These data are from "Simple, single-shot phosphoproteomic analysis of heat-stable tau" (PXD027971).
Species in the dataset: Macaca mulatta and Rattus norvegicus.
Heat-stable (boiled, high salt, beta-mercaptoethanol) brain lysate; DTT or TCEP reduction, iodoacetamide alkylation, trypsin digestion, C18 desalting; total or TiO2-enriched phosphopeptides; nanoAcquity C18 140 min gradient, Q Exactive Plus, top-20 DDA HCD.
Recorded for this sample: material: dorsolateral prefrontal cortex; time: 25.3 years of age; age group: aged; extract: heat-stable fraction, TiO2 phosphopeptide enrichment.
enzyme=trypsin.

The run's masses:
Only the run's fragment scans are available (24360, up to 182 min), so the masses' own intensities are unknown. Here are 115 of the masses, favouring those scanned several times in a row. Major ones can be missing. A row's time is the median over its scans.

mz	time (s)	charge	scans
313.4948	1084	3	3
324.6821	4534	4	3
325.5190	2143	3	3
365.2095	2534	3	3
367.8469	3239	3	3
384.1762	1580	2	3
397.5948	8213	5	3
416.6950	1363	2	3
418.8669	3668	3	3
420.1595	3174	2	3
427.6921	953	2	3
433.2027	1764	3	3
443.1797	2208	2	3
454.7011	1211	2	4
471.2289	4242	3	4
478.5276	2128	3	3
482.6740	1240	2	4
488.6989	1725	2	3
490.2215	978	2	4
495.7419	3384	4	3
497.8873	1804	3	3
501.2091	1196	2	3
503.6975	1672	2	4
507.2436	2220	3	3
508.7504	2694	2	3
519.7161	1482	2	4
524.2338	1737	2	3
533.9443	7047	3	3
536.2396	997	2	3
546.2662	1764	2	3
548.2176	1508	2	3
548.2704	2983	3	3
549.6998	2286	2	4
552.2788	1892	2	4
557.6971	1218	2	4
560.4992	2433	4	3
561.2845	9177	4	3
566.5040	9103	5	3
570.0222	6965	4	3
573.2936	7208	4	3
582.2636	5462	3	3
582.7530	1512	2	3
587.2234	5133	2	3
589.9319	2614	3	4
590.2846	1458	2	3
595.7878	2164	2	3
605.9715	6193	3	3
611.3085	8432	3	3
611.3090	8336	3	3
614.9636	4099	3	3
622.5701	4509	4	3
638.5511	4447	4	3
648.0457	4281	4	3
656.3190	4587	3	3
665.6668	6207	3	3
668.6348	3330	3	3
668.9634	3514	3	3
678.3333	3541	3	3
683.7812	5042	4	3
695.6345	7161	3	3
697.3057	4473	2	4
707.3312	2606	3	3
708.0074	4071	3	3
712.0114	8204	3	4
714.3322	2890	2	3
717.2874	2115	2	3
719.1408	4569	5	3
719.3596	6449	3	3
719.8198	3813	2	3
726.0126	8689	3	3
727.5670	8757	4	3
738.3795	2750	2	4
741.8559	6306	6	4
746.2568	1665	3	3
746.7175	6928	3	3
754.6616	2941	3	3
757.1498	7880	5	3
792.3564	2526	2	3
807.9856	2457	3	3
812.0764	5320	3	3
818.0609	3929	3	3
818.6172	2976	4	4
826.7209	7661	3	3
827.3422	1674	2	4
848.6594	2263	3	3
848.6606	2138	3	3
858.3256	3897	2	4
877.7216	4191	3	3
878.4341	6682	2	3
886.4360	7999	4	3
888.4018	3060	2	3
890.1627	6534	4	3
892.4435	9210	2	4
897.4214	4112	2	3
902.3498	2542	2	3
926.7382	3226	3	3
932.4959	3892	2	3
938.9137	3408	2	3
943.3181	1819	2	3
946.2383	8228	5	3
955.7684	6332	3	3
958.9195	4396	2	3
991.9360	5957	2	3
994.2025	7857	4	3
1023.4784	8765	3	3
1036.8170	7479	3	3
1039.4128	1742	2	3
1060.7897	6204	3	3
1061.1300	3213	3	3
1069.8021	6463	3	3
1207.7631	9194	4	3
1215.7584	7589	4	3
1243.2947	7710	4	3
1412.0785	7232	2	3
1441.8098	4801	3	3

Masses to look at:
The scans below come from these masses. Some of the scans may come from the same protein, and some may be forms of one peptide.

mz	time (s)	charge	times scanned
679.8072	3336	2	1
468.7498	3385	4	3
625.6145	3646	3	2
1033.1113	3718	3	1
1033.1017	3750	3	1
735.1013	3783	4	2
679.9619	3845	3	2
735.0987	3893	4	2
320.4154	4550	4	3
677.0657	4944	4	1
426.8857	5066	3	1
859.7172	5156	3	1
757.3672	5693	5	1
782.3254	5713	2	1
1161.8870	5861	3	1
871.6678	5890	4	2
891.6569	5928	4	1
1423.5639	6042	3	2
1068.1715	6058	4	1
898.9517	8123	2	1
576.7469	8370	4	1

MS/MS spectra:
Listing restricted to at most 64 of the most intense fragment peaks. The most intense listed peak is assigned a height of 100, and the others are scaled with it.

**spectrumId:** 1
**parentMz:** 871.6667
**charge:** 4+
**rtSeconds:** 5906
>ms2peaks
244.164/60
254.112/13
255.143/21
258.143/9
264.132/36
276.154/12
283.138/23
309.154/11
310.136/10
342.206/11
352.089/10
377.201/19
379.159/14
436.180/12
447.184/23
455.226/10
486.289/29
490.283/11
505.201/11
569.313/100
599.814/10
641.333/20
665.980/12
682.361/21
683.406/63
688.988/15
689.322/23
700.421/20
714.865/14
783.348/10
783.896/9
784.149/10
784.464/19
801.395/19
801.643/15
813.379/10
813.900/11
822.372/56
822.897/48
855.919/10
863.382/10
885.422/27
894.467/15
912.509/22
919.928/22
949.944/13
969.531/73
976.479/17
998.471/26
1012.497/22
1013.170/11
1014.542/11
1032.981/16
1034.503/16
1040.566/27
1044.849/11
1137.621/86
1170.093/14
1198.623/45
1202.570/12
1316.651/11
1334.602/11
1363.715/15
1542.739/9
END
Identified fragments: 244.16 is y2, 683.41 is y7, 342.21 is y7++, 912.51 is y10, 969.53 is y11, 1040.57 is y12, 1137.62 is y13, 569.31 is y13++, 1363.72 is y15, 682.36 is y15++, 352.09 is b3, 254.11 is b3-H3PO4, 1542.74 is b16-H3PO4, 283.14 is int. PAGG, 310.14 is int. PPD, 455.23 is int. PAGGAT
Peptide call: S(ph)PSPPDGSPAATPEIRVNHEPEPAGGATPGATLPK isolated at M+1
Chance of being right: 0.45
Lower-ranked matches: SPS(ph)PPDGSPAATPEIRVNHEPEPAGGATPGATLPK isolated at M+1 0.35; SPSPPDGSPAAT(ph)PEIRVN(deam)HEPEPAGGATPGATLPK 0.05
Protein: Myc box-dependent-interacting protein 1 (EGK_05768, G7NB43)

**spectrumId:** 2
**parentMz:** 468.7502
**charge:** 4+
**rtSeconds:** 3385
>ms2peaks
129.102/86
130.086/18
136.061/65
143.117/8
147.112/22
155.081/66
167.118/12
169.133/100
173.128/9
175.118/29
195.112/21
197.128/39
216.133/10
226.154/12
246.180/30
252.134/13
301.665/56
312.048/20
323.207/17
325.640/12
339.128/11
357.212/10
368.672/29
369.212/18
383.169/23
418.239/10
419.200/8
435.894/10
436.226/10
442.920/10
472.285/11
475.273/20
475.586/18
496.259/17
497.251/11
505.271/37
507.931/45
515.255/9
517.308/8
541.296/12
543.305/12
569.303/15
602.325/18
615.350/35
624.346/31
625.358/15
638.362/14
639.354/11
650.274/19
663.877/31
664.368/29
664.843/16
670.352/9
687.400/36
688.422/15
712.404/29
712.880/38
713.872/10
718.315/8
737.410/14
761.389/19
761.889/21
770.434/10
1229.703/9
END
Identified fragments: 147.11 is y1, 246.18 is y2, 687.40 is y6, 761.39 is y13++, 507.93 is y13+++, 155.08 is b2, 252.13 is b3, 129.10 is y1-H2O, 130.09 is y1-NH3, 357.21 is y3-H2O, 770.43 is y7-H3PO4, 1229.70 is y11-H3PO4, 615.35 is y11-H3PO4++, 663.88 is y12-H3PO4++, 712.40 is y13-H3PO4++, 624.35 is b7-H2O, 323.21 is int. PPK, 517.31 is int. PPPPK, 541.30 is int. PSKEV, 761.89 is y13++ iso1
Peptide call: GPPVPPPPKHT(ph)PSKEVK
Chance of being right: 0.98
Protein: Myc box-dependent-interacting protein 1 (EGK_05768, G7NB43)

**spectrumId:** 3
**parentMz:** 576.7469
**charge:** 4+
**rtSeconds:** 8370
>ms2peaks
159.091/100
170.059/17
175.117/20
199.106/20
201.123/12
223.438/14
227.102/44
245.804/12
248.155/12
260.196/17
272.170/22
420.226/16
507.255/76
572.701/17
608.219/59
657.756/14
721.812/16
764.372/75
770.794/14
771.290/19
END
Identified fragments: none
Peptide call: no confident match

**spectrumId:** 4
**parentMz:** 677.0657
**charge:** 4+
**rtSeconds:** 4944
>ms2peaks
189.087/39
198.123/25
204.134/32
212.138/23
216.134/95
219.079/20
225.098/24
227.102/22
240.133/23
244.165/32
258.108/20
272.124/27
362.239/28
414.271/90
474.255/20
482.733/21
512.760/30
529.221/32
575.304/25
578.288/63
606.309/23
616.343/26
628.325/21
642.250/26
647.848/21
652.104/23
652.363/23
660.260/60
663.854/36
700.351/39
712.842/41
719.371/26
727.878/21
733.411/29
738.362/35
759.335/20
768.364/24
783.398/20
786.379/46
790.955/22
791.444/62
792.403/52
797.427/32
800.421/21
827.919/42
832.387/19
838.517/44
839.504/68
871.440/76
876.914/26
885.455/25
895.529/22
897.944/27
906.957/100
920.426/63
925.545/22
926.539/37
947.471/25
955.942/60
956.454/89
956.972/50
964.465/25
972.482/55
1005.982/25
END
Identified fragments: 362.24 is y3, 733.41 is y6, 474.26 is y8++, 712.84 is y12++, 876.91 is y15++, 920.43 is y16++, 955.94 is y17++, 189.09 is b2, 663.85 is y12-H3PO4++, 727.88 is y13-H3PO4++, 768.36 is y13-NH3++, 792.40 is y14-H3PO4++, 832.39 is y14-H2O++, 827.92 is y15-H3PO4++, 871.44 is y16-H3PO4++, 906.96 is y17-H3PO4++, 272.12 is b3-H2O
Peptide call: TSTTSSMVASAEQPRGS(ph)VDEELSKK
Chance of being right: 0.90
Protein: Protein phosphatase 1 regulatory inhibitor subunit 2 (PPP1R2, F6T1H7)

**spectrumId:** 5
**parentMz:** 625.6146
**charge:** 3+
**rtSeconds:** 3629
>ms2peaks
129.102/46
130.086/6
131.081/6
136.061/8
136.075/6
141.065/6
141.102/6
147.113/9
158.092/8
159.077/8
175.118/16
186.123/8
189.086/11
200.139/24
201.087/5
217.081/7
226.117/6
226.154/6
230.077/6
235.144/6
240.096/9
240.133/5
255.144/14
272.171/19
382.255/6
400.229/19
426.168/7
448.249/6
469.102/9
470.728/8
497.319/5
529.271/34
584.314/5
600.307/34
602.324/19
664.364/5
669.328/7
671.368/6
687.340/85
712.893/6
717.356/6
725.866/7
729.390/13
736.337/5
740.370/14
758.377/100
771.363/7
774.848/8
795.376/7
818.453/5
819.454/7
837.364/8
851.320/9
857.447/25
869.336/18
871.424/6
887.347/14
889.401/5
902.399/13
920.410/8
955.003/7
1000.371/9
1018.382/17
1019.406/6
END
Identified fragments: 175.12 is y1, 272.17 is y2, 400.23 is y3, 529.27 is y4, 600.31 is y5, 687.34 is y6, 758.38 is y7, 857.45 is y8, 887.35 is b8, 1018.38 is b9, 158.09 is y1-NH3, 255.14 is y2-NH3, 669.33 is y6-H2O, 740.37 is y7-H2O, 226.12 is b2-NH3, 869.34 is b8-H2O, 920.41 is b9-H3PO4, 1000.37 is b9-H2O, 131.08 is int. AS-CO, 141.07 is int. AS-H2O, 159.08 is int. AS, 189.09 is int. TS, 201.09 is int. AE
Peptide call: NKTS(ph)TTSSMVASAEQPR
Chance of being right: 0.35
Lower-ranked matches: NKTST(ph)TSSMVASAEQPR 0.20; NKTSTT(ph)SSMVASAEQPR 0.20; NKT(ph)STTSSMVASAEQPR 0.15
Protein: Protein phosphatase 1 regulatory inhibitor subunit 2 (PPP1R2, F6T1H7)

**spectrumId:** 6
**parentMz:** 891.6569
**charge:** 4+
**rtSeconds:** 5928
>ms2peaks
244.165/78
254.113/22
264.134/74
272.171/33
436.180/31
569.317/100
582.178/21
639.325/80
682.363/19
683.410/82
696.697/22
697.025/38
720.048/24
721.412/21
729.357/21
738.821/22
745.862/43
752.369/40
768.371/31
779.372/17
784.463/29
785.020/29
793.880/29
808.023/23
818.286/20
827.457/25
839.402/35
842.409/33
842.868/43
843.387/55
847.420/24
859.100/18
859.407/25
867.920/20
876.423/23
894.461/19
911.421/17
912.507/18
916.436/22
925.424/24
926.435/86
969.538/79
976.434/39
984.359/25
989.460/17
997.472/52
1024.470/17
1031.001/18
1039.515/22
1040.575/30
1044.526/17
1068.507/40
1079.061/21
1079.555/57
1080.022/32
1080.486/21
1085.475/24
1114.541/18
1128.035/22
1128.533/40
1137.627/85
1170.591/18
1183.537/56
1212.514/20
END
Identified fragments: 244.17 is y2, 683.41 is y7, 784.46 is y8, 912.51 is y10, 969.54 is y11, 1040.58 is y12, 1137.63 is y13, 569.32 is y13++, 682.36 is y15++, 254.11 is b3-H3PO4
Peptide call: SPS(ph)PPDGS(ph)PAATPEIRVNHEPEPAGGATPGATLPK isolated at M+1
Chance of being right: 0.25
Lower-ranked matches: S(ph)PSPPDGS(ph)PAATPEIRVN(deam)HEPEPAGGATPGATLPK 0.15; S(ph)PSPPDGS(ph)PAATPEIRVNHEPEPAGGATPGATLPK isolated at M+1 0.15; SPS(ph)PPDGSPAAT(ph)PEIRVNHEPEPAGGATPGATLPK isolated at M+1 0.10
Protein: Myc box-dependent-interacting protein 1 (EGK_05768, G7NB43), if the peptide is right

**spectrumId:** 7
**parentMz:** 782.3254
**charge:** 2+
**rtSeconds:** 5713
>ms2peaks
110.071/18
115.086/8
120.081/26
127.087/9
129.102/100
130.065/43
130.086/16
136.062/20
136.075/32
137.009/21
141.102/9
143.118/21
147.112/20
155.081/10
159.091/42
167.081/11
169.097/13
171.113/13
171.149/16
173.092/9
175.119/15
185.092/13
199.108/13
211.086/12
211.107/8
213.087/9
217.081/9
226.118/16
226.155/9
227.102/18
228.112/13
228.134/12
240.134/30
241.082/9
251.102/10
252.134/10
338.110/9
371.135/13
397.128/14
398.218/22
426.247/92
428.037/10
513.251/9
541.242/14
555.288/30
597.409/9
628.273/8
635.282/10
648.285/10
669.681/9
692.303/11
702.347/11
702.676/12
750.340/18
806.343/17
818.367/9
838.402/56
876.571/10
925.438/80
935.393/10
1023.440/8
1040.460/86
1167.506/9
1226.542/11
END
Identified fragments: 175.12 is y1, 426.25 is y4, 555.29 is y5, 838.40 is y8, 925.44 is y9, 1040.46 is y10, 1226.54 is y11, 171.11 is b2, 338.11 is b3, 1023.44 is y10-NH3, 648.29 is y12-H3PO4++, 240.13 is b3-H3PO4, 541.24 is b5-H3PO4, 628.27 is b6-H3PO4, 143.12 is a2, 127.09 is int. GP-CO, 155.08 is int. GP, 199.11 is int. PE-CO, 227.10 is int. PE, 252.13 is int. PGP, 159.09 is immonium W
Peptide call: GLS(ph)WDSGPEEPGPR
Chance of being right: 0.99
Protein: Inositol 1,4,5-triphosphate receptor associated 1 (EGK_06489, G7NDX4)

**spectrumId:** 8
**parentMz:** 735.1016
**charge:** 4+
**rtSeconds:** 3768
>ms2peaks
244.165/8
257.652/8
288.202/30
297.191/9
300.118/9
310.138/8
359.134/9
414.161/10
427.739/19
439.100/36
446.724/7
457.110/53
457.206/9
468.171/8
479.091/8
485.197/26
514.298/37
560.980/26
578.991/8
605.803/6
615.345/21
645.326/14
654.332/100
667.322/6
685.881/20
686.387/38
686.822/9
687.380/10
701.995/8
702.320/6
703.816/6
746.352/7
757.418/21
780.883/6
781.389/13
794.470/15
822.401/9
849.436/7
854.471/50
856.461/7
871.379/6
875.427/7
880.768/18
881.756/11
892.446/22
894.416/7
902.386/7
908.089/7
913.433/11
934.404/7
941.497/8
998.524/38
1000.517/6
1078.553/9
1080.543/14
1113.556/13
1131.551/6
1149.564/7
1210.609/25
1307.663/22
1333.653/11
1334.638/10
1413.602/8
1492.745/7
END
Identified fragments: 288.20 is y2, 514.30 is y4, 257.65 is y4++, 615.35 is y5, 686.39 is y6, 757.42 is y7, 854.47 is y8, 427.74 is y8++, 941.50 is y9, 998.52 is y10, 1113.56 is y11, 1210.61 is y12, 605.80 is y12++, 1307.66 is y13, 654.33 is y13++, 913.43 is y27+++, 645.33 is y13-H2O++, 780.88 is y16-H3PO4++, 1078.55 is y22-H3PO4++, 297.19 is int. PAK, 300.12 is int. PSD, 310.14 is int. PPD, 414.16 is int. PSDN, 485.20 is int. PSDNA
Peptide call: AQPSDNAPAKGNKS(ph)PSPPDGSPAATPEIR
Chance of being right: 0.70
Lower-ranked matches: AQPSDNAPAKGNKSPS(ph)PPDGSPAATPEIR 0.25
Protein: Myc box-dependent-interacting protein 1 (EGK_05768, G7NB43)

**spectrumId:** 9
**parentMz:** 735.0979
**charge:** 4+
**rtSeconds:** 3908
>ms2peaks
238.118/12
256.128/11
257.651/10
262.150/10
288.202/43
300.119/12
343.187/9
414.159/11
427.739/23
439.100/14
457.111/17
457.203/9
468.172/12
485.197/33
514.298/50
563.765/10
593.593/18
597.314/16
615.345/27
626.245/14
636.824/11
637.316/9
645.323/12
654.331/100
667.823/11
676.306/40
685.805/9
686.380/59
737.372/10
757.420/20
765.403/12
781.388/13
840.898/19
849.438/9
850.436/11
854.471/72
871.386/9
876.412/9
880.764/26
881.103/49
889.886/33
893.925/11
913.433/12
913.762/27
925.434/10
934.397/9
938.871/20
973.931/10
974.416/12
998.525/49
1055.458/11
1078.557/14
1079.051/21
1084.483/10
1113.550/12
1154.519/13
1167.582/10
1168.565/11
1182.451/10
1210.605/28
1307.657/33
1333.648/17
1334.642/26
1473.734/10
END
Identified fragments: 288.20 is y2, 514.30 is y4, 257.65 is y4++, 615.35 is y5, 686.38 is y6, 757.42 is y7, 854.47 is y8, 427.74 is y8++, 998.53 is y10, 1113.55 is y11, 1210.61 is y12, 1307.66 is y13, 654.33 is y13++, 893.93 is y17++, 913.43 is y27+++, 645.32 is y13-H2O++, 1473.73 is y15-H3PO4, 737.37 is y15-H3PO4++, 1078.56 is y22-H3PO4++, 238.12 is int. SPA-H2O, 256.13 is int. SPA, 300.12 is int. PSD, 414.16 is int. PSDN, 485.20 is int. PSDNA, 913.76 is y27+++ iso1, 1079.05 is y22-H3PO4++ iso1
Peptide call: AQPSDNAPAKGNKSPS(ph)PPDGSPAATPEIR
Chance of being right: 0.65
Lower-ranked matches: AQPSDNAPAKGNKS(ph)PSPPDGSPAATPEIR 0.30
Protein: Myc box-dependent-interacting protein 1 (EGK_05768, G7NB43)

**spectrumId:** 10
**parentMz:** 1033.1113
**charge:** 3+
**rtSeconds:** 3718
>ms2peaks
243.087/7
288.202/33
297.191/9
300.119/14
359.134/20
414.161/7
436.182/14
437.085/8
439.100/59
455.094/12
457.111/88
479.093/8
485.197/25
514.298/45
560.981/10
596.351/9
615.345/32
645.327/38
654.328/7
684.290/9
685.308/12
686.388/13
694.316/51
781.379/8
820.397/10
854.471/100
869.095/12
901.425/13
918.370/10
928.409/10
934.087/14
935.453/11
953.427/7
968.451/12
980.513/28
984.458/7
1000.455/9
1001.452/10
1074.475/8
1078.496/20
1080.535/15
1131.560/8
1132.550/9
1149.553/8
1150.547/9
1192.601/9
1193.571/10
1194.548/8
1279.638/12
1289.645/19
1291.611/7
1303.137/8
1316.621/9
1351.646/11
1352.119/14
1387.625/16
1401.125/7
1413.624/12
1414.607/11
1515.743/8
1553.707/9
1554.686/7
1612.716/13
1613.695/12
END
Identified fragments: 288.20 is y2, 514.30 is y4, 615.35 is y5, 686.39 is y6, 854.47 is y8, 1078.50 is y10, 1387.63 is y13, 694.32 is y13++, 684.29 is b7, 1279.64 is b13, 980.51 is y10-H3PO4, 1192.60 is y12-H3PO4, 1289.65 is y13-H3PO4, 645.33 is y13-H3PO4++, 685.31 is y13-H2O++, 1553.71 is y15-H3PO4, 1074.48 is y20-H3PO4++, 1612.72 is b16-H3PO4, 1000.46 is p-H3PO4+++, 297.19 is int. PAK, 300.12 is int. PSD, 414.16 is int. PSDN, 485.20 is int. PSDNA, 596.35 is int. PAKGNK
Peptide call: AQPSDNAPAKGNKS(ph)PS(ph)PPDGS(ph)PAATPEIR
Chance of being right: 0.90
Protein: Myc box-dependent-interacting protein 1 (EGK_05768, G7NB43)

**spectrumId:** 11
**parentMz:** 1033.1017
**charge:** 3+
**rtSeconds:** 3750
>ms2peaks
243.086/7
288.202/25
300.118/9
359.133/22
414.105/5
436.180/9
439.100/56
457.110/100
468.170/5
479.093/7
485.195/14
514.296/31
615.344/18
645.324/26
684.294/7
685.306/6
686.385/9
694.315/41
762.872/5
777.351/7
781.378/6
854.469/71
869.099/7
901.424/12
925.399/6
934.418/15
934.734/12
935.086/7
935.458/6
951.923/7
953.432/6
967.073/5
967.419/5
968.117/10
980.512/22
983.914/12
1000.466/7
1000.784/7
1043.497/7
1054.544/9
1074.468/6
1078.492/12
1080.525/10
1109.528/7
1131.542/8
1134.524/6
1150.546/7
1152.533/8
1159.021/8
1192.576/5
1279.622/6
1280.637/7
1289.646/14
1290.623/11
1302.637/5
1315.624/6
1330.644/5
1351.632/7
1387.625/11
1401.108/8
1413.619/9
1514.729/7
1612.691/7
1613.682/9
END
Same precursor as scan 10. The peaks in common include scan 10's y2, y4, y5, y6, y8, y10, y13 and y13++.
Identified fragments: 288.20 is y2, 514.30 is y4, 615.34 is y5, 686.39 is y6, 854.47 is y8, 1078.49 is y10, 1387.63 is y13, 694.32 is y13++, 684.29 is b7, 1279.62 is b13, 980.51 is y10-H3PO4, 1192.58 is y12-H3PO4, 1289.65 is y13-H3PO4, 645.32 is y13-H3PO4++, 685.31 is y13-H2O++, 777.35 is y15-H3PO4++, 1074.47 is y20-H3PO4++, 1134.52 is b12-NH3, 1612.69 is b16-H3PO4, 1000.47 is p-H3PO4+++, 300.12 is int. PSD, 485.20 is int. PSDNA, 1280.64 is b13 iso1, 1613.68 is b16-H3PO4 iso1
Peptide call: AQPSDNAPAKGNKS(ph)PS(ph)PPDGS(ph)PAATPEIR
Chance of being right: 0.85
Protein: Myc box-dependent-interacting protein 1 (EGK_05768, G7NB43)

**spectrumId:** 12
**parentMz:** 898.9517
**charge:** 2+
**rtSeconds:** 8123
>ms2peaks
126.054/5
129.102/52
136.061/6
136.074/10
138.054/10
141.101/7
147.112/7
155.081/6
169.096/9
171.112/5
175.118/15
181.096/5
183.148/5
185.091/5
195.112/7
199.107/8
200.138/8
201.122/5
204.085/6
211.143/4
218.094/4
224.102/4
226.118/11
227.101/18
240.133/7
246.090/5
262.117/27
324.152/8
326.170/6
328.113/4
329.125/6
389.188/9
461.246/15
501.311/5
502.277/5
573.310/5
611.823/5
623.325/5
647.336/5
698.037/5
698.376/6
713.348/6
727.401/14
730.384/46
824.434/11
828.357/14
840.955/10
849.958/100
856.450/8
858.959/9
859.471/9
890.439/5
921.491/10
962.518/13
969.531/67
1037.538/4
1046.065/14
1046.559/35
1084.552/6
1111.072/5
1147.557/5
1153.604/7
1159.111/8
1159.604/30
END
Identified fragments: 175.12 is y1, 969.53 is y9, 1084.55 is y10, 828.36 is b6, 389.19 is b3-H3PO4, 502.28 is b4-H3PO4, 730.38 is b6-H3PO4, 849.96 is p-H3PO4++, 890.44 is p-NH3++, 326.17 is int. IDP, 136.07 is immonium Y
Peptide call: RYS(ph)LIDPSSAPELLR
Chance of being right: 0.90
Protein: CAP-Gly domain containing linker protein 2 (CLIP2, I2CUS1)

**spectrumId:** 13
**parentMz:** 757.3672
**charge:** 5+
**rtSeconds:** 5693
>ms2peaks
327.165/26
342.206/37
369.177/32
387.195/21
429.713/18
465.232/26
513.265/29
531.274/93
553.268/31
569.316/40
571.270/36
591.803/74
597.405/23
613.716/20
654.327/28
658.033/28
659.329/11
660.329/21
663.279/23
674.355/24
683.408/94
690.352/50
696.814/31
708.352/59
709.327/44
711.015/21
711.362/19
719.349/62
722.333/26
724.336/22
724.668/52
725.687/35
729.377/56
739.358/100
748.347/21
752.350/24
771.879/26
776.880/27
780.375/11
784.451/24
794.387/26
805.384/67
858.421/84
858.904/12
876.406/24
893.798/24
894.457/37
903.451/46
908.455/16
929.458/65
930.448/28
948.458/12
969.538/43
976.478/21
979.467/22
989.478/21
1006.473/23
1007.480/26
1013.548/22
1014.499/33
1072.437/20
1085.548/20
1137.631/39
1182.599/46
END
Identified fragments: 683.41 is y7, 342.21 is y7++, 784.45 is y8, 969.54 is y11, 1137.63 is y13, 569.32 is y13++, 387.20 is b4, 553.27 is b6-H3PO4, 1006.47 is b11-H3PO4, 663.28 is b14-H2O++, 722.33 is b16-H3PO4++, 1007.48 is b11-H3PO4 iso1
Peptide call: GNKSPS(ph)PPDGSPAATPEIRVNHEPEPAGGATPGATLPK isolated at M+1
Chance of being right: 0.35
Lower-ranked matches: GNKSPS(ph)PPDGSPAATPEIRVN(deam)HEPEPAGGATPGATLPK 0.15
Protein: Myc box-dependent-interacting protein 1 (EGK_05768, G7NB43), if the peptide is right

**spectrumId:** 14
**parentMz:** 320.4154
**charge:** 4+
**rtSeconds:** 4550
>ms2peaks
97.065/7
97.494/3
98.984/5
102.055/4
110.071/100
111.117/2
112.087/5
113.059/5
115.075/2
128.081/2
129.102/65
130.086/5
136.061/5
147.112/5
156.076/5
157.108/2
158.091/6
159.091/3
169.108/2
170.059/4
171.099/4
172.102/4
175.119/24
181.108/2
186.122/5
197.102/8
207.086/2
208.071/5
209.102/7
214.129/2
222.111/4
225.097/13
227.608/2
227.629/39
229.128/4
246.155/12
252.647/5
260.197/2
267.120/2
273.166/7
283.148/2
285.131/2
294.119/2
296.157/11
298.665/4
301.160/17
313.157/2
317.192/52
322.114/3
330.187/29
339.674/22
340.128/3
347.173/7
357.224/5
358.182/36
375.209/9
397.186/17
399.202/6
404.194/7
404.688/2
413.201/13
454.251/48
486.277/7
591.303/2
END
Identified fragments: 175.12 is y1, 246.16 is y2, 317.19 is y3, 454.25 is y4, 227.63 is y4++, 591.30 is y5, 296.16 is y5++, 339.67 is y6++, 397.19 is y7++, 214.13 is b2, 301.16 is b3, 358.18 is b4, 486.28 is b5, 413.20 is b8++, 157.11 is y1-H2O, 158.09 is y1-NH3, 229.13 is y2-NH3, 197.10 is b2-NH3, 283.15 is b3-H2O, 404.19 is b8-H2O++, 404.69 is b8-NH3++, 273.17 is a3, 330.19 is a4, 181.11 is int. HA-CO, 186.12 is int. GK, 207.09 is int. SH-H2O, 209.10 is int. HA, 225.10 is int. SH, 110.07 is immonium H, 112.09 is immonium R-NH3
Peptide call: RGSGKDSHHAAR
Chance of being right: 0.99
Protein: Myelin basic protein (EGK_09789, A0A8J8YSG1)

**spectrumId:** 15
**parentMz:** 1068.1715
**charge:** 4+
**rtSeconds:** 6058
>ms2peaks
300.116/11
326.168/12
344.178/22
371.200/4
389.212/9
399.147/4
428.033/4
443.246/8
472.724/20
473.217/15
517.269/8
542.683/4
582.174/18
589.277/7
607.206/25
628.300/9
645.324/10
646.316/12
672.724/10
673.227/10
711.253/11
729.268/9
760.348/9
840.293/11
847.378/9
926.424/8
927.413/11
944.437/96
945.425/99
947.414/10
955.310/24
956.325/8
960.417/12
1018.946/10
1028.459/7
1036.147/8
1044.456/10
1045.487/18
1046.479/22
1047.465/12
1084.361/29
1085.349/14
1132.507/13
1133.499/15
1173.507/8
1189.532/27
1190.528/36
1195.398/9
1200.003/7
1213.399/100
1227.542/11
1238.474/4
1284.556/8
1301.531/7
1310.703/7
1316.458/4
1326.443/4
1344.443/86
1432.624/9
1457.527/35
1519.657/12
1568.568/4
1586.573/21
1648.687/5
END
Identified fragments: 389.21 is y3, 517.27 is y4, 645.32 is y5, 760.35 is y6, 847.38 is y7, 944.44 is y8, 472.72 is y8++, 1045.49 is y9, 1132.51 is y10, 1189.53 is y11, 1432.62 is y13, 1519.66 is y14, 1648.69 is y15, 711.25 is b6, 840.29 is b7, 955.31 is b8, 1084.36 is b9, 542.68 is b9++, 1213.40 is b10, 607.21 is b10++, 1344.44 is b11, 672.72 is b11++, 1457.53 is b12, 729.27 is b12++, 1586.57 is b13, 371.20 is y3-H2O, 628.30 is y5-NH3, 926.42 is y8-H2O, 927.41 is y8-NH3, 1028.46 is y9-NH3, 1195.40 is b10-H2O, 1326.44 is b11-H2O, 1568.57 is b13-H2O, 300.12 is int. PSD, 326.17 is int. LET-H2O, 344.18 is int. LET, 673.23 is b11++ iso1, 1190.53 is y11 iso1
Peptide call: DLHDDDEDEEMLETADGESMNTEESN(deam)QGSTPSDQQQNK
Chance of being right: 0.70
Lower-ranked matches: DLHDDDEDEEMLETADGESMNTEESNQ(deam)GSTPSDQQQNK 0.20
Protein: Protein phosphatase 1 regulatory inhibitor subunit 2 (PPP1R2, F6T1H7)

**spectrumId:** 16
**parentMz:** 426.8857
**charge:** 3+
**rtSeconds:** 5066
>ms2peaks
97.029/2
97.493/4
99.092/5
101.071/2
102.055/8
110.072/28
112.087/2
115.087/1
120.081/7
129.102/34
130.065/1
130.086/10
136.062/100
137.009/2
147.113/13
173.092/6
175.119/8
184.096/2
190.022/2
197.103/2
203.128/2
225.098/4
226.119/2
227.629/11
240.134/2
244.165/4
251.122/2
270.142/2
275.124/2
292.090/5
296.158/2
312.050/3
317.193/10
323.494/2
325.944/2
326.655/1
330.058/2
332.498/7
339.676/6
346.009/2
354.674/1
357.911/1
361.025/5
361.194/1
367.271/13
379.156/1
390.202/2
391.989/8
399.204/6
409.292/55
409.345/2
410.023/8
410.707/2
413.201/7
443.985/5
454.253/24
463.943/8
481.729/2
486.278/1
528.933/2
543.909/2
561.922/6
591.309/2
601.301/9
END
Same neutral mass as scan 14, in a different charge state, but 9 min later. Recurring here: that scan's b8++, y1, y3, y4, y4++, y5, y5++ and y6++.
Identified fragments: 175.12 is y1, 317.19 is y3, 454.25 is y4, 227.63 is y4++, 591.31 is y5, 296.16 is y5++, 339.68 is y6++, 486.28 is b5, 601.30 is b6, 413.20 is b8++, 481.73 is b9++, 197.10 is b2-NH3, 110.07 is immonium H, 112.09 is immonium R-NH3
Peptide call: RGSGKDSHHAAR
Chance of being right: 0.99
Protein: Myelin basic protein (EGK_09789, A0A8J8YSG1)

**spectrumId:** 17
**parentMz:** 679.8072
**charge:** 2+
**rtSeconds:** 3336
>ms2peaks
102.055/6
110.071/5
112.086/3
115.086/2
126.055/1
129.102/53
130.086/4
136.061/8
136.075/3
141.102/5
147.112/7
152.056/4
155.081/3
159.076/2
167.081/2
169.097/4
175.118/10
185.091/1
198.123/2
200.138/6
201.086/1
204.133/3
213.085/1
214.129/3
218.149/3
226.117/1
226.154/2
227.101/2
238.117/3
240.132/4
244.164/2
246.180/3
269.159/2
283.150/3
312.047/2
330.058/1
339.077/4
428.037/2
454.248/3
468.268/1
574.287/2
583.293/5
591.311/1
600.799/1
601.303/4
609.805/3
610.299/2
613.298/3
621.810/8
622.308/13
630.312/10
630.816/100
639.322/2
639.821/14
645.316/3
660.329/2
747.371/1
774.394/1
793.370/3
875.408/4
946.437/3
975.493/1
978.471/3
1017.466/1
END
Relative to scan 16, this peptide measures about 79.96 Da heavier. The peaks in common include that scan's y1, y4 and y5.
Identified fragments: 175.12 is y1, 454.25 is y4, 591.31 is y5, 793.37 is y7, 978.47 is y9, 214.13 is b2, 574.29 is y5-NH3, 660.33 is y6-H2O, 283.15 is b3-H3PO4, 468.27 is b5-H3PO4, 583.29 is b6-H3PO4, 630.82 is p-H3PO4++, 110.07 is immonium H, 112.09 is immonium R-NH3
Peptide call: RGS(ph)GKDSHHAAR
Chance of being right: 0.90
Lower-ranked matches: RGSGKDS(ph)HHAAR 0.10
Protein: Myelin basic protein (EGK_09789, A0A8J8YSG1)

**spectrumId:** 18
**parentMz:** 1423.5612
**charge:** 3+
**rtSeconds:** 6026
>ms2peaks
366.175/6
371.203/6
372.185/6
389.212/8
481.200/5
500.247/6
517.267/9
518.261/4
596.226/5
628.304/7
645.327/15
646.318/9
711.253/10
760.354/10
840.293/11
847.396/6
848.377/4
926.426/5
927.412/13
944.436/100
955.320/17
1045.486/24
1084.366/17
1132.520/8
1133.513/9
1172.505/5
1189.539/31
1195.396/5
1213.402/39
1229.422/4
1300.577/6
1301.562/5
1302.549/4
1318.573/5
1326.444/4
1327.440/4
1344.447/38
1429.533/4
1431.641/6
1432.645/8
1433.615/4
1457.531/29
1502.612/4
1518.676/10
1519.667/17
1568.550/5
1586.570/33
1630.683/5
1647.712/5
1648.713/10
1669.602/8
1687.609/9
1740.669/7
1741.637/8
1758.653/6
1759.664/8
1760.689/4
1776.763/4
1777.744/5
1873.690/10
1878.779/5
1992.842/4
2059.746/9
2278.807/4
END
Identified fragments: 389.21 is y3, 517.27 is y4, 645.33 is y5, 760.35 is y6, 944.44 is y8, 1045.49 is y9, 1132.52 is y10, 1189.54 is y11, 1431.64 is y13, 1518.68 is y14, 1647.71 is y15, 1776.76 is y16, 366.18 is b3, 481.20 is b4, 596.23 is b5, 711.25 is b6, 840.29 is b7, 955.32 is b8, 1084.37 is b9, 1213.40 is b10, 1344.45 is b11, 1457.53 is b12, 1586.57 is b13, 1687.61 is b14, 1758.65 is b15, 1873.69 is b16, 2059.75 is b18, 371.20 is y3-H2O, 372.19 is y3-NH3, 500.25 is y4-NH3, 628.30 is y5-NH3, 926.43 is y8-H2O, 927.41 is y8-NH3, 1172.51 is y11-NH3, 1300.58 is y12-NH3, 1630.68 is y15-NH3, 1195.40 is b10-H2O, 1326.44 is b11-H2O, 1568.55 is b13-H2O, 1669.60 is b14-H2O, 1429.53 is a12, 1327.44 is b11-H2O iso1, 1432.65 is y13 iso1, 1519.67 is y14 iso1, 1648.71 is y15 iso1, 1759.66 is b15 iso1
Peptide call: DLHDDDEDEEMLETADGESMNTEESNQGSTPSDQQQNK
Chance of being right: 0.99
Protein: Protein phosphatase 1 regulatory inhibitor subunit 2 (PPP1R2, F6T1H7)

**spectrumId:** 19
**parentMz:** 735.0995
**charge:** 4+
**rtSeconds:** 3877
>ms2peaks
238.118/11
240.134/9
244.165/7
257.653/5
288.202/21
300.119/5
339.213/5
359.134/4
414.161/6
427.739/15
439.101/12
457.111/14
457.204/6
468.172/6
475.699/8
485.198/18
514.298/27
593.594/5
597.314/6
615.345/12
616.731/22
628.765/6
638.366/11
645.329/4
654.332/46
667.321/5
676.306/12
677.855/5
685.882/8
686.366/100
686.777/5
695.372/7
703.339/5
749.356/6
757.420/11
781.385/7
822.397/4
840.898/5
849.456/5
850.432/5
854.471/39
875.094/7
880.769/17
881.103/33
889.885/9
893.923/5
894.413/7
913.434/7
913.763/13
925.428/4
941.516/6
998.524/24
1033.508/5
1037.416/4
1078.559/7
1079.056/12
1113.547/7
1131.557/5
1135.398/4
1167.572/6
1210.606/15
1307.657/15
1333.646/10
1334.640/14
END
Relative to scan 11, the neutral mass is about 159.91 Da lighter. Recurring here: scan 11's y2, y4, y5 and y8.
Identified fragments: 288.20 is y2, 514.30 is y4, 257.65 is y4++, 615.35 is y5, 757.42 is y7, 854.47 is y8, 427.74 is y8++, 998.52 is y10, 1113.55 is y11, 1210.61 is y12, 1307.66 is y13, 654.33 is y13++, 893.92 is y17++, 913.43 is y27+++, 645.33 is y13-H2O++, 1078.56 is y22-H3PO4++, 240.13 is int. APA, 300.12 is int. PSD, 414.16 is int. PSDN, 485.20 is int. PSDNA, 913.76 is y27+++ iso1, 1079.06 is y22-H3PO4++ iso1
Peptide call: AQPSDNAPAKGNKS(ph)PSPPDGSPAATPEIR
Chance of being right: 0.55
Lower-ranked matches: AQPSDNAPAKGNKSPS(ph)PPDGSPAATPEIR 0.35
Protein: Myc box-dependent-interacting protein 1 (EGK_05768, G7NB43)

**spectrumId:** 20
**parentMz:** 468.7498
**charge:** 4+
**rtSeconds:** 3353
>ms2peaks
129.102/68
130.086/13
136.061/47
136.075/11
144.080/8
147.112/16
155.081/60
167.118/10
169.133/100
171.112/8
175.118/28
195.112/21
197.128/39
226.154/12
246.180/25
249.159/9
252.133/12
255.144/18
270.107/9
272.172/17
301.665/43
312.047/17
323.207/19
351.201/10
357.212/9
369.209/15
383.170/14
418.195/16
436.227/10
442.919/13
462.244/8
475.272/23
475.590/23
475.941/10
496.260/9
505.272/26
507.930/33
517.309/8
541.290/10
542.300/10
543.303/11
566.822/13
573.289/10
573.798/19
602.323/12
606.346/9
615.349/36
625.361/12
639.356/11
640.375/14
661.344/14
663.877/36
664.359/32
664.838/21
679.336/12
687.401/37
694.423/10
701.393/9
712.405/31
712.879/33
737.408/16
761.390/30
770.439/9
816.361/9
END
Same precursor as scan 2. Recurring here: that scan's b2, b3, y1, y2, y6, y13++ and y13+++.
Identified fragments: 147.11 is y1, 246.18 is y2, 687.40 is y6, 761.39 is y13++, 507.93 is y13+++, 155.08 is b2, 252.13 is b3, 351.20 is b4, 129.10 is y1-H2O, 130.09 is y1-NH3, 357.21 is y3-H2O, 770.44 is y7-H3PO4, 566.82 is y10-H3PO4++, 615.35 is y11-H3PO4++, 663.88 is y12-H3PO4++, 712.41 is y13-H3PO4++, 323.21 is a4, 517.31 is int. PPPPK
Peptide call: GPPVPPPPKHT(ph)PSKEVK
Chance of being right: 0.98
Protein: Myc box-dependent-interacting protein 1 (EGK_05768, G7NB43)

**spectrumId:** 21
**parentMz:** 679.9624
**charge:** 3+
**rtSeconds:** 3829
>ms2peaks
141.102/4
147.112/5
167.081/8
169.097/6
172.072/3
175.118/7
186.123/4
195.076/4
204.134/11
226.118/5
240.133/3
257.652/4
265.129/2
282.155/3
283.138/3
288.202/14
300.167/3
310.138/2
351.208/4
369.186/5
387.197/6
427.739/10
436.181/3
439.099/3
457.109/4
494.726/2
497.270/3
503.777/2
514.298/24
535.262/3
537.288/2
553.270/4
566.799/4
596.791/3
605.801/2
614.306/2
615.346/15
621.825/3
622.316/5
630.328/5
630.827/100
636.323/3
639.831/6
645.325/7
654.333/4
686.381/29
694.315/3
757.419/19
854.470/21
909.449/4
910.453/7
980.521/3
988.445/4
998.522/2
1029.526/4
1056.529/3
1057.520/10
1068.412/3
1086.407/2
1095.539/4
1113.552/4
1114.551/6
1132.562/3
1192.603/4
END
Relative to scan 11, the neutral mass is about 1059.42 Da lighter. The peaks in common include scan 11's y2, y4, y5, y6, y8 and y13++.
Identified fragments: 175.12 is y1, 288.20 is y2, 514.30 is y4, 257.65 is y4++, 615.35 is y5, 686.38 is y6, 757.42 is y7, 854.47 is y8, 427.74 is y8++, 694.32 is y13++, 172.07 is b2, 300.17 is b3, 387.20 is b4, 497.27 is y4-NH3, 980.52 is y10-H3PO4, 1095.54 is y11-H3PO4, 1192.60 is y12-H3PO4, 645.33 is y13-H3PO4++, 282.16 is b3-H2O, 283.14 is b3-NH3, 369.19 is b4-H2O, 553.27 is b6-H3PO4, 141.10 is int. PA-CO, 169.10 is int. PA, 240.13 is int. PAA, 310.14 is int. PPD
Peptide call: GNKSPS(ph)PPDGS(ph)PAATPEIR
Chance of being right: 0.90
Lower-ranked matches: GNKS(ph)PSPPDGS(ph)PAATPEIR 0.10
Protein: Myc box-dependent-interacting protein 1 (EGK_05768, G7NB43)

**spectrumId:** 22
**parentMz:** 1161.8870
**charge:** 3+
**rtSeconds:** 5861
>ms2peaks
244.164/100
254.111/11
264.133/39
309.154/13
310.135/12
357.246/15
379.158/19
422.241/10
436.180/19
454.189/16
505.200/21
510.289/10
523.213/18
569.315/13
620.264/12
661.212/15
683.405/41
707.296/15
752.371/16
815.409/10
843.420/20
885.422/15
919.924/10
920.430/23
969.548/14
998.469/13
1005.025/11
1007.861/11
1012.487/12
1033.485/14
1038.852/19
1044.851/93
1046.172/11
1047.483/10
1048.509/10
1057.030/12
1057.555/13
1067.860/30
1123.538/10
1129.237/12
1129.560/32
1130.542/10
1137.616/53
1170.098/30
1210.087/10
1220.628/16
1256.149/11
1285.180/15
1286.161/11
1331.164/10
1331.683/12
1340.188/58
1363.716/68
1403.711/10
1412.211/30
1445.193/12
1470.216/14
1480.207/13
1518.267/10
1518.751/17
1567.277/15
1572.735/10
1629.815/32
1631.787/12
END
Identified fragments: 244.16 is y2, 357.25 is y3, 683.41 is y7, 969.55 is y11, 1137.62 is y13, 569.32 is y13++, 1363.72 is y15, 1629.82 is y17, 815.41 is y17++, 1170.10 is y23++, 1220.63 is y24++, 1256.15 is y25++, 1340.19 is y27++, 1412.21 is y29++, 1518.27 is y31++, 1044.85 is y32+++, 661.21 is b6, 1331.16 is y27-H2O++, 1331.68 is y27-NH3++, 1403.71 is y29-NH3++, 254.11 is b3-H3PO4, 620.26 is b7-H3PO4, 707.30 is b8-H3PO4, 1047.48 is b12-H3PO4, 1129.24 is p-H3PO4+++, 454.19 is int. PPDGS
Peptide call: S(ph)PSPPDGSPAATPEIRVN(deam)HEPEPAGGATPGATLPK
Chance of being right: 0.90
Protein: Myc box-dependent-interacting protein 1 (EGK_05768, G7NB43)

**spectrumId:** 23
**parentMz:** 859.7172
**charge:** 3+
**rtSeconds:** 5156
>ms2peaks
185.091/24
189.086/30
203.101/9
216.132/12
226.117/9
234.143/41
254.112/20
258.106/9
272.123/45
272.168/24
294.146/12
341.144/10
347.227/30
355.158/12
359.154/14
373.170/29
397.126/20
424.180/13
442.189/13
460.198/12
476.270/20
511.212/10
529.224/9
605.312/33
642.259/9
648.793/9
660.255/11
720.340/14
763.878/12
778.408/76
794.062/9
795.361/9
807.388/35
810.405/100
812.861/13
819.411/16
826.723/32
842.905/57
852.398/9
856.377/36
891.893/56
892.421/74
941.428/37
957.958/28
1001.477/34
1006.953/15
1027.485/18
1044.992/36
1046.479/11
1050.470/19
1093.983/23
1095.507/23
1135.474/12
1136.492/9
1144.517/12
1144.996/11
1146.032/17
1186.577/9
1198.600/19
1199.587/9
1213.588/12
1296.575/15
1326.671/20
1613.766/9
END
Relative to scan 4, the neutral mass is about 128.10 Da lighter. The peaks in common include scan 4's b2. Moved by the same mass, divided by the ion's charge: scan 4's y6 to 605.31 (y5 here), y12++ to 648.79 (y11++ here), y15++ to 812.86 (y14++ here), y16++ to 856.38 (y15++ here), y17++ to 891.89 (y16++ here).
Identified fragments: 234.14 is y2, 347.23 is y3, 476.27 is y4, 605.31 is y5, 720.34 is y6, 819.41 is y7, 1296.58 is y11, 648.79 is y11++, 812.86 is y14++, 856.38 is y15++, 891.89 is y16++, 941.43 is y17++, 1006.95 is y18++, 1050.47 is y19++, 1093.98 is y20++, 1144.52 is y21++, 189.09 is b2, 795.36 is b8, 216.13 is y2-H2O, 1198.60 is y11-H3PO4, 1326.67 is y12-H3PO4, 763.88 is y14-H3PO4++, 1613.77 is y15-H3PO4, 807.39 is y15-H3PO4++, 842.91 is y16-H3PO4++, 957.96 is y18-H3PO4++, 1001.48 is y19-H3PO4++, 1044.99 is y20-H3PO4++, 1095.51 is y21-H3PO4++, 1146.03 is y22-H3PO4++, 272.12 is b3-H2O, 373.17 is b4-H2O, 460.20 is b5-H2O, 1135.47 is b12-H2O, 185.09 is int. TT-H2O, 203.10 is int. TT, 226.12 is int. QP, 258.11 is int. EQ, 355.16 is int. EQP, 359.15 is int. ASAE
Peptide call: TSTTSSMVASAEQPRGS(ph)VDEELSK
Chance of being right: 0.99
Protein: Protein phosphatase 1 regulatory inhibitor subunit 2 (PPP1R2, F6T1H7)

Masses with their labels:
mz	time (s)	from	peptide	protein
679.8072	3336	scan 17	RGS(ph)GKDSHHAAR (site uncertain)	Myelin basic protein (A0A8J8YSG1)
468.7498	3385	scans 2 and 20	GPPVPPPPKHT(ph)PSKEVK	Myc box-dependent-interacting protein 1 (G7NB43)
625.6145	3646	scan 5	NKTS(ph)TTSSMVASAEQPR (site uncertain)	PPP1R2
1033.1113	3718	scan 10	AQPSDNAPAKGNKS(ph)PS(ph)PPDGS(ph)PAATPEIR	Myc box-dependent-interacting protein 1 (G7NB43)
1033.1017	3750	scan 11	AQPSDNAPAKGNKS(ph)PS(ph)PPDGS(ph)PAATPEIR	Myc box-dependent-interacting protein 1 (G7NB43)
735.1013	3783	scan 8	AQPSDNAPAKGNKS(ph)PSPPDGSPAATPEIR (site uncertain)	Myc box-dependent-interacting protein 1 (G7NB43)
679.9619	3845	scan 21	GNKSPS(ph)PPDGS(ph)PAATPEIR (site uncertain)	Myc box-dependent-interacting protein 1 (G7NB43)
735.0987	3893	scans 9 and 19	AQPSDNAPAKGNKSPS(ph)PPDGSPAATPEIR (site uncertain)	Myc box-dependent-interacting protein 1 (G7NB43)
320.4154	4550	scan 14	RGSGKDSHHAAR	Myelin basic protein (A0A8J8YSG1)
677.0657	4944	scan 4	TSTTSSMVASAEQPRGS(ph)VDEELSKK	PPP1R2
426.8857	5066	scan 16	RGSGKDSHHAAR	Myelin basic protein (A0A8J8YSG1)
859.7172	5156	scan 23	TSTTSSMVASAEQPRGS(ph)VDEELSK	PPP1R2
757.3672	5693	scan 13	GNKSPS(ph)PPDGSPAATPEIRVNHEPEPAGGATPGATLPK isolated at M+1 (only a guess)	Myc box-dependent-interacting protein 1 (G7NB43), if the peptide is right
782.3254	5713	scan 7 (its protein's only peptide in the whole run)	GLS(ph)WDSGPEEPGPR	Inositol 1,4,5-triphosphate receptor associated 1 (G7NDX4) (rests on one peptide)
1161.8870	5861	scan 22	S(ph)PSPPDGSPAATPEIRVN(deam)HEPEPAGGATPGATLPK	Myc box-dependent-interacting protein 1 (G7NB43)
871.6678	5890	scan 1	S(ph)PSPPDGSPAATPEIRVNHEPEPAGGATPGATLPK isolated at M+1 (modification uncertain)	Myc box-dependent-interacting protein 1 (G7NB43)
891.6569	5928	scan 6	SPS(ph)PPDGS(ph)PAATPEIRVNHEPEPAGGATPGATLPK isolated at M+1 (only a guess)	Myc box-dependent-interacting protein 1 (G7NB43), if the peptide is right
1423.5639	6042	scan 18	DLHDDDEDEEMLETADGESMNTEESNQGSTPSDQQQNK	PPP1R2
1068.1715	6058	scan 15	DLHDDDEDEEMLETADGESMNTEESN(deam)QGSTPSDQQQNK (site uncertain)	PPP1R2
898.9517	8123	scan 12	RYS(ph)LIDPSSAPELLR	CLIP2
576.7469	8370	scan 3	unlabelled	-

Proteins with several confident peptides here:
- Scans 1, 2, 8, 9, 10, 11, 19, 20, 21 and 22: 4 peptides of Myc box-dependent-interacting protein 1 (EGK_05768, G7NB43). These scans cover residues 283-330 and 338-354 of its 593 residues. Scans 6 and 13 may belong here too.
- Scans 4, 5, 15, 18 and 23: 4 peptides of Protein phosphatase 1 regulatory inhibitor subunit 2 (PPP1R2, F6T1H7). These scans cover residues 17-43 and 164-201 of its 205 residues.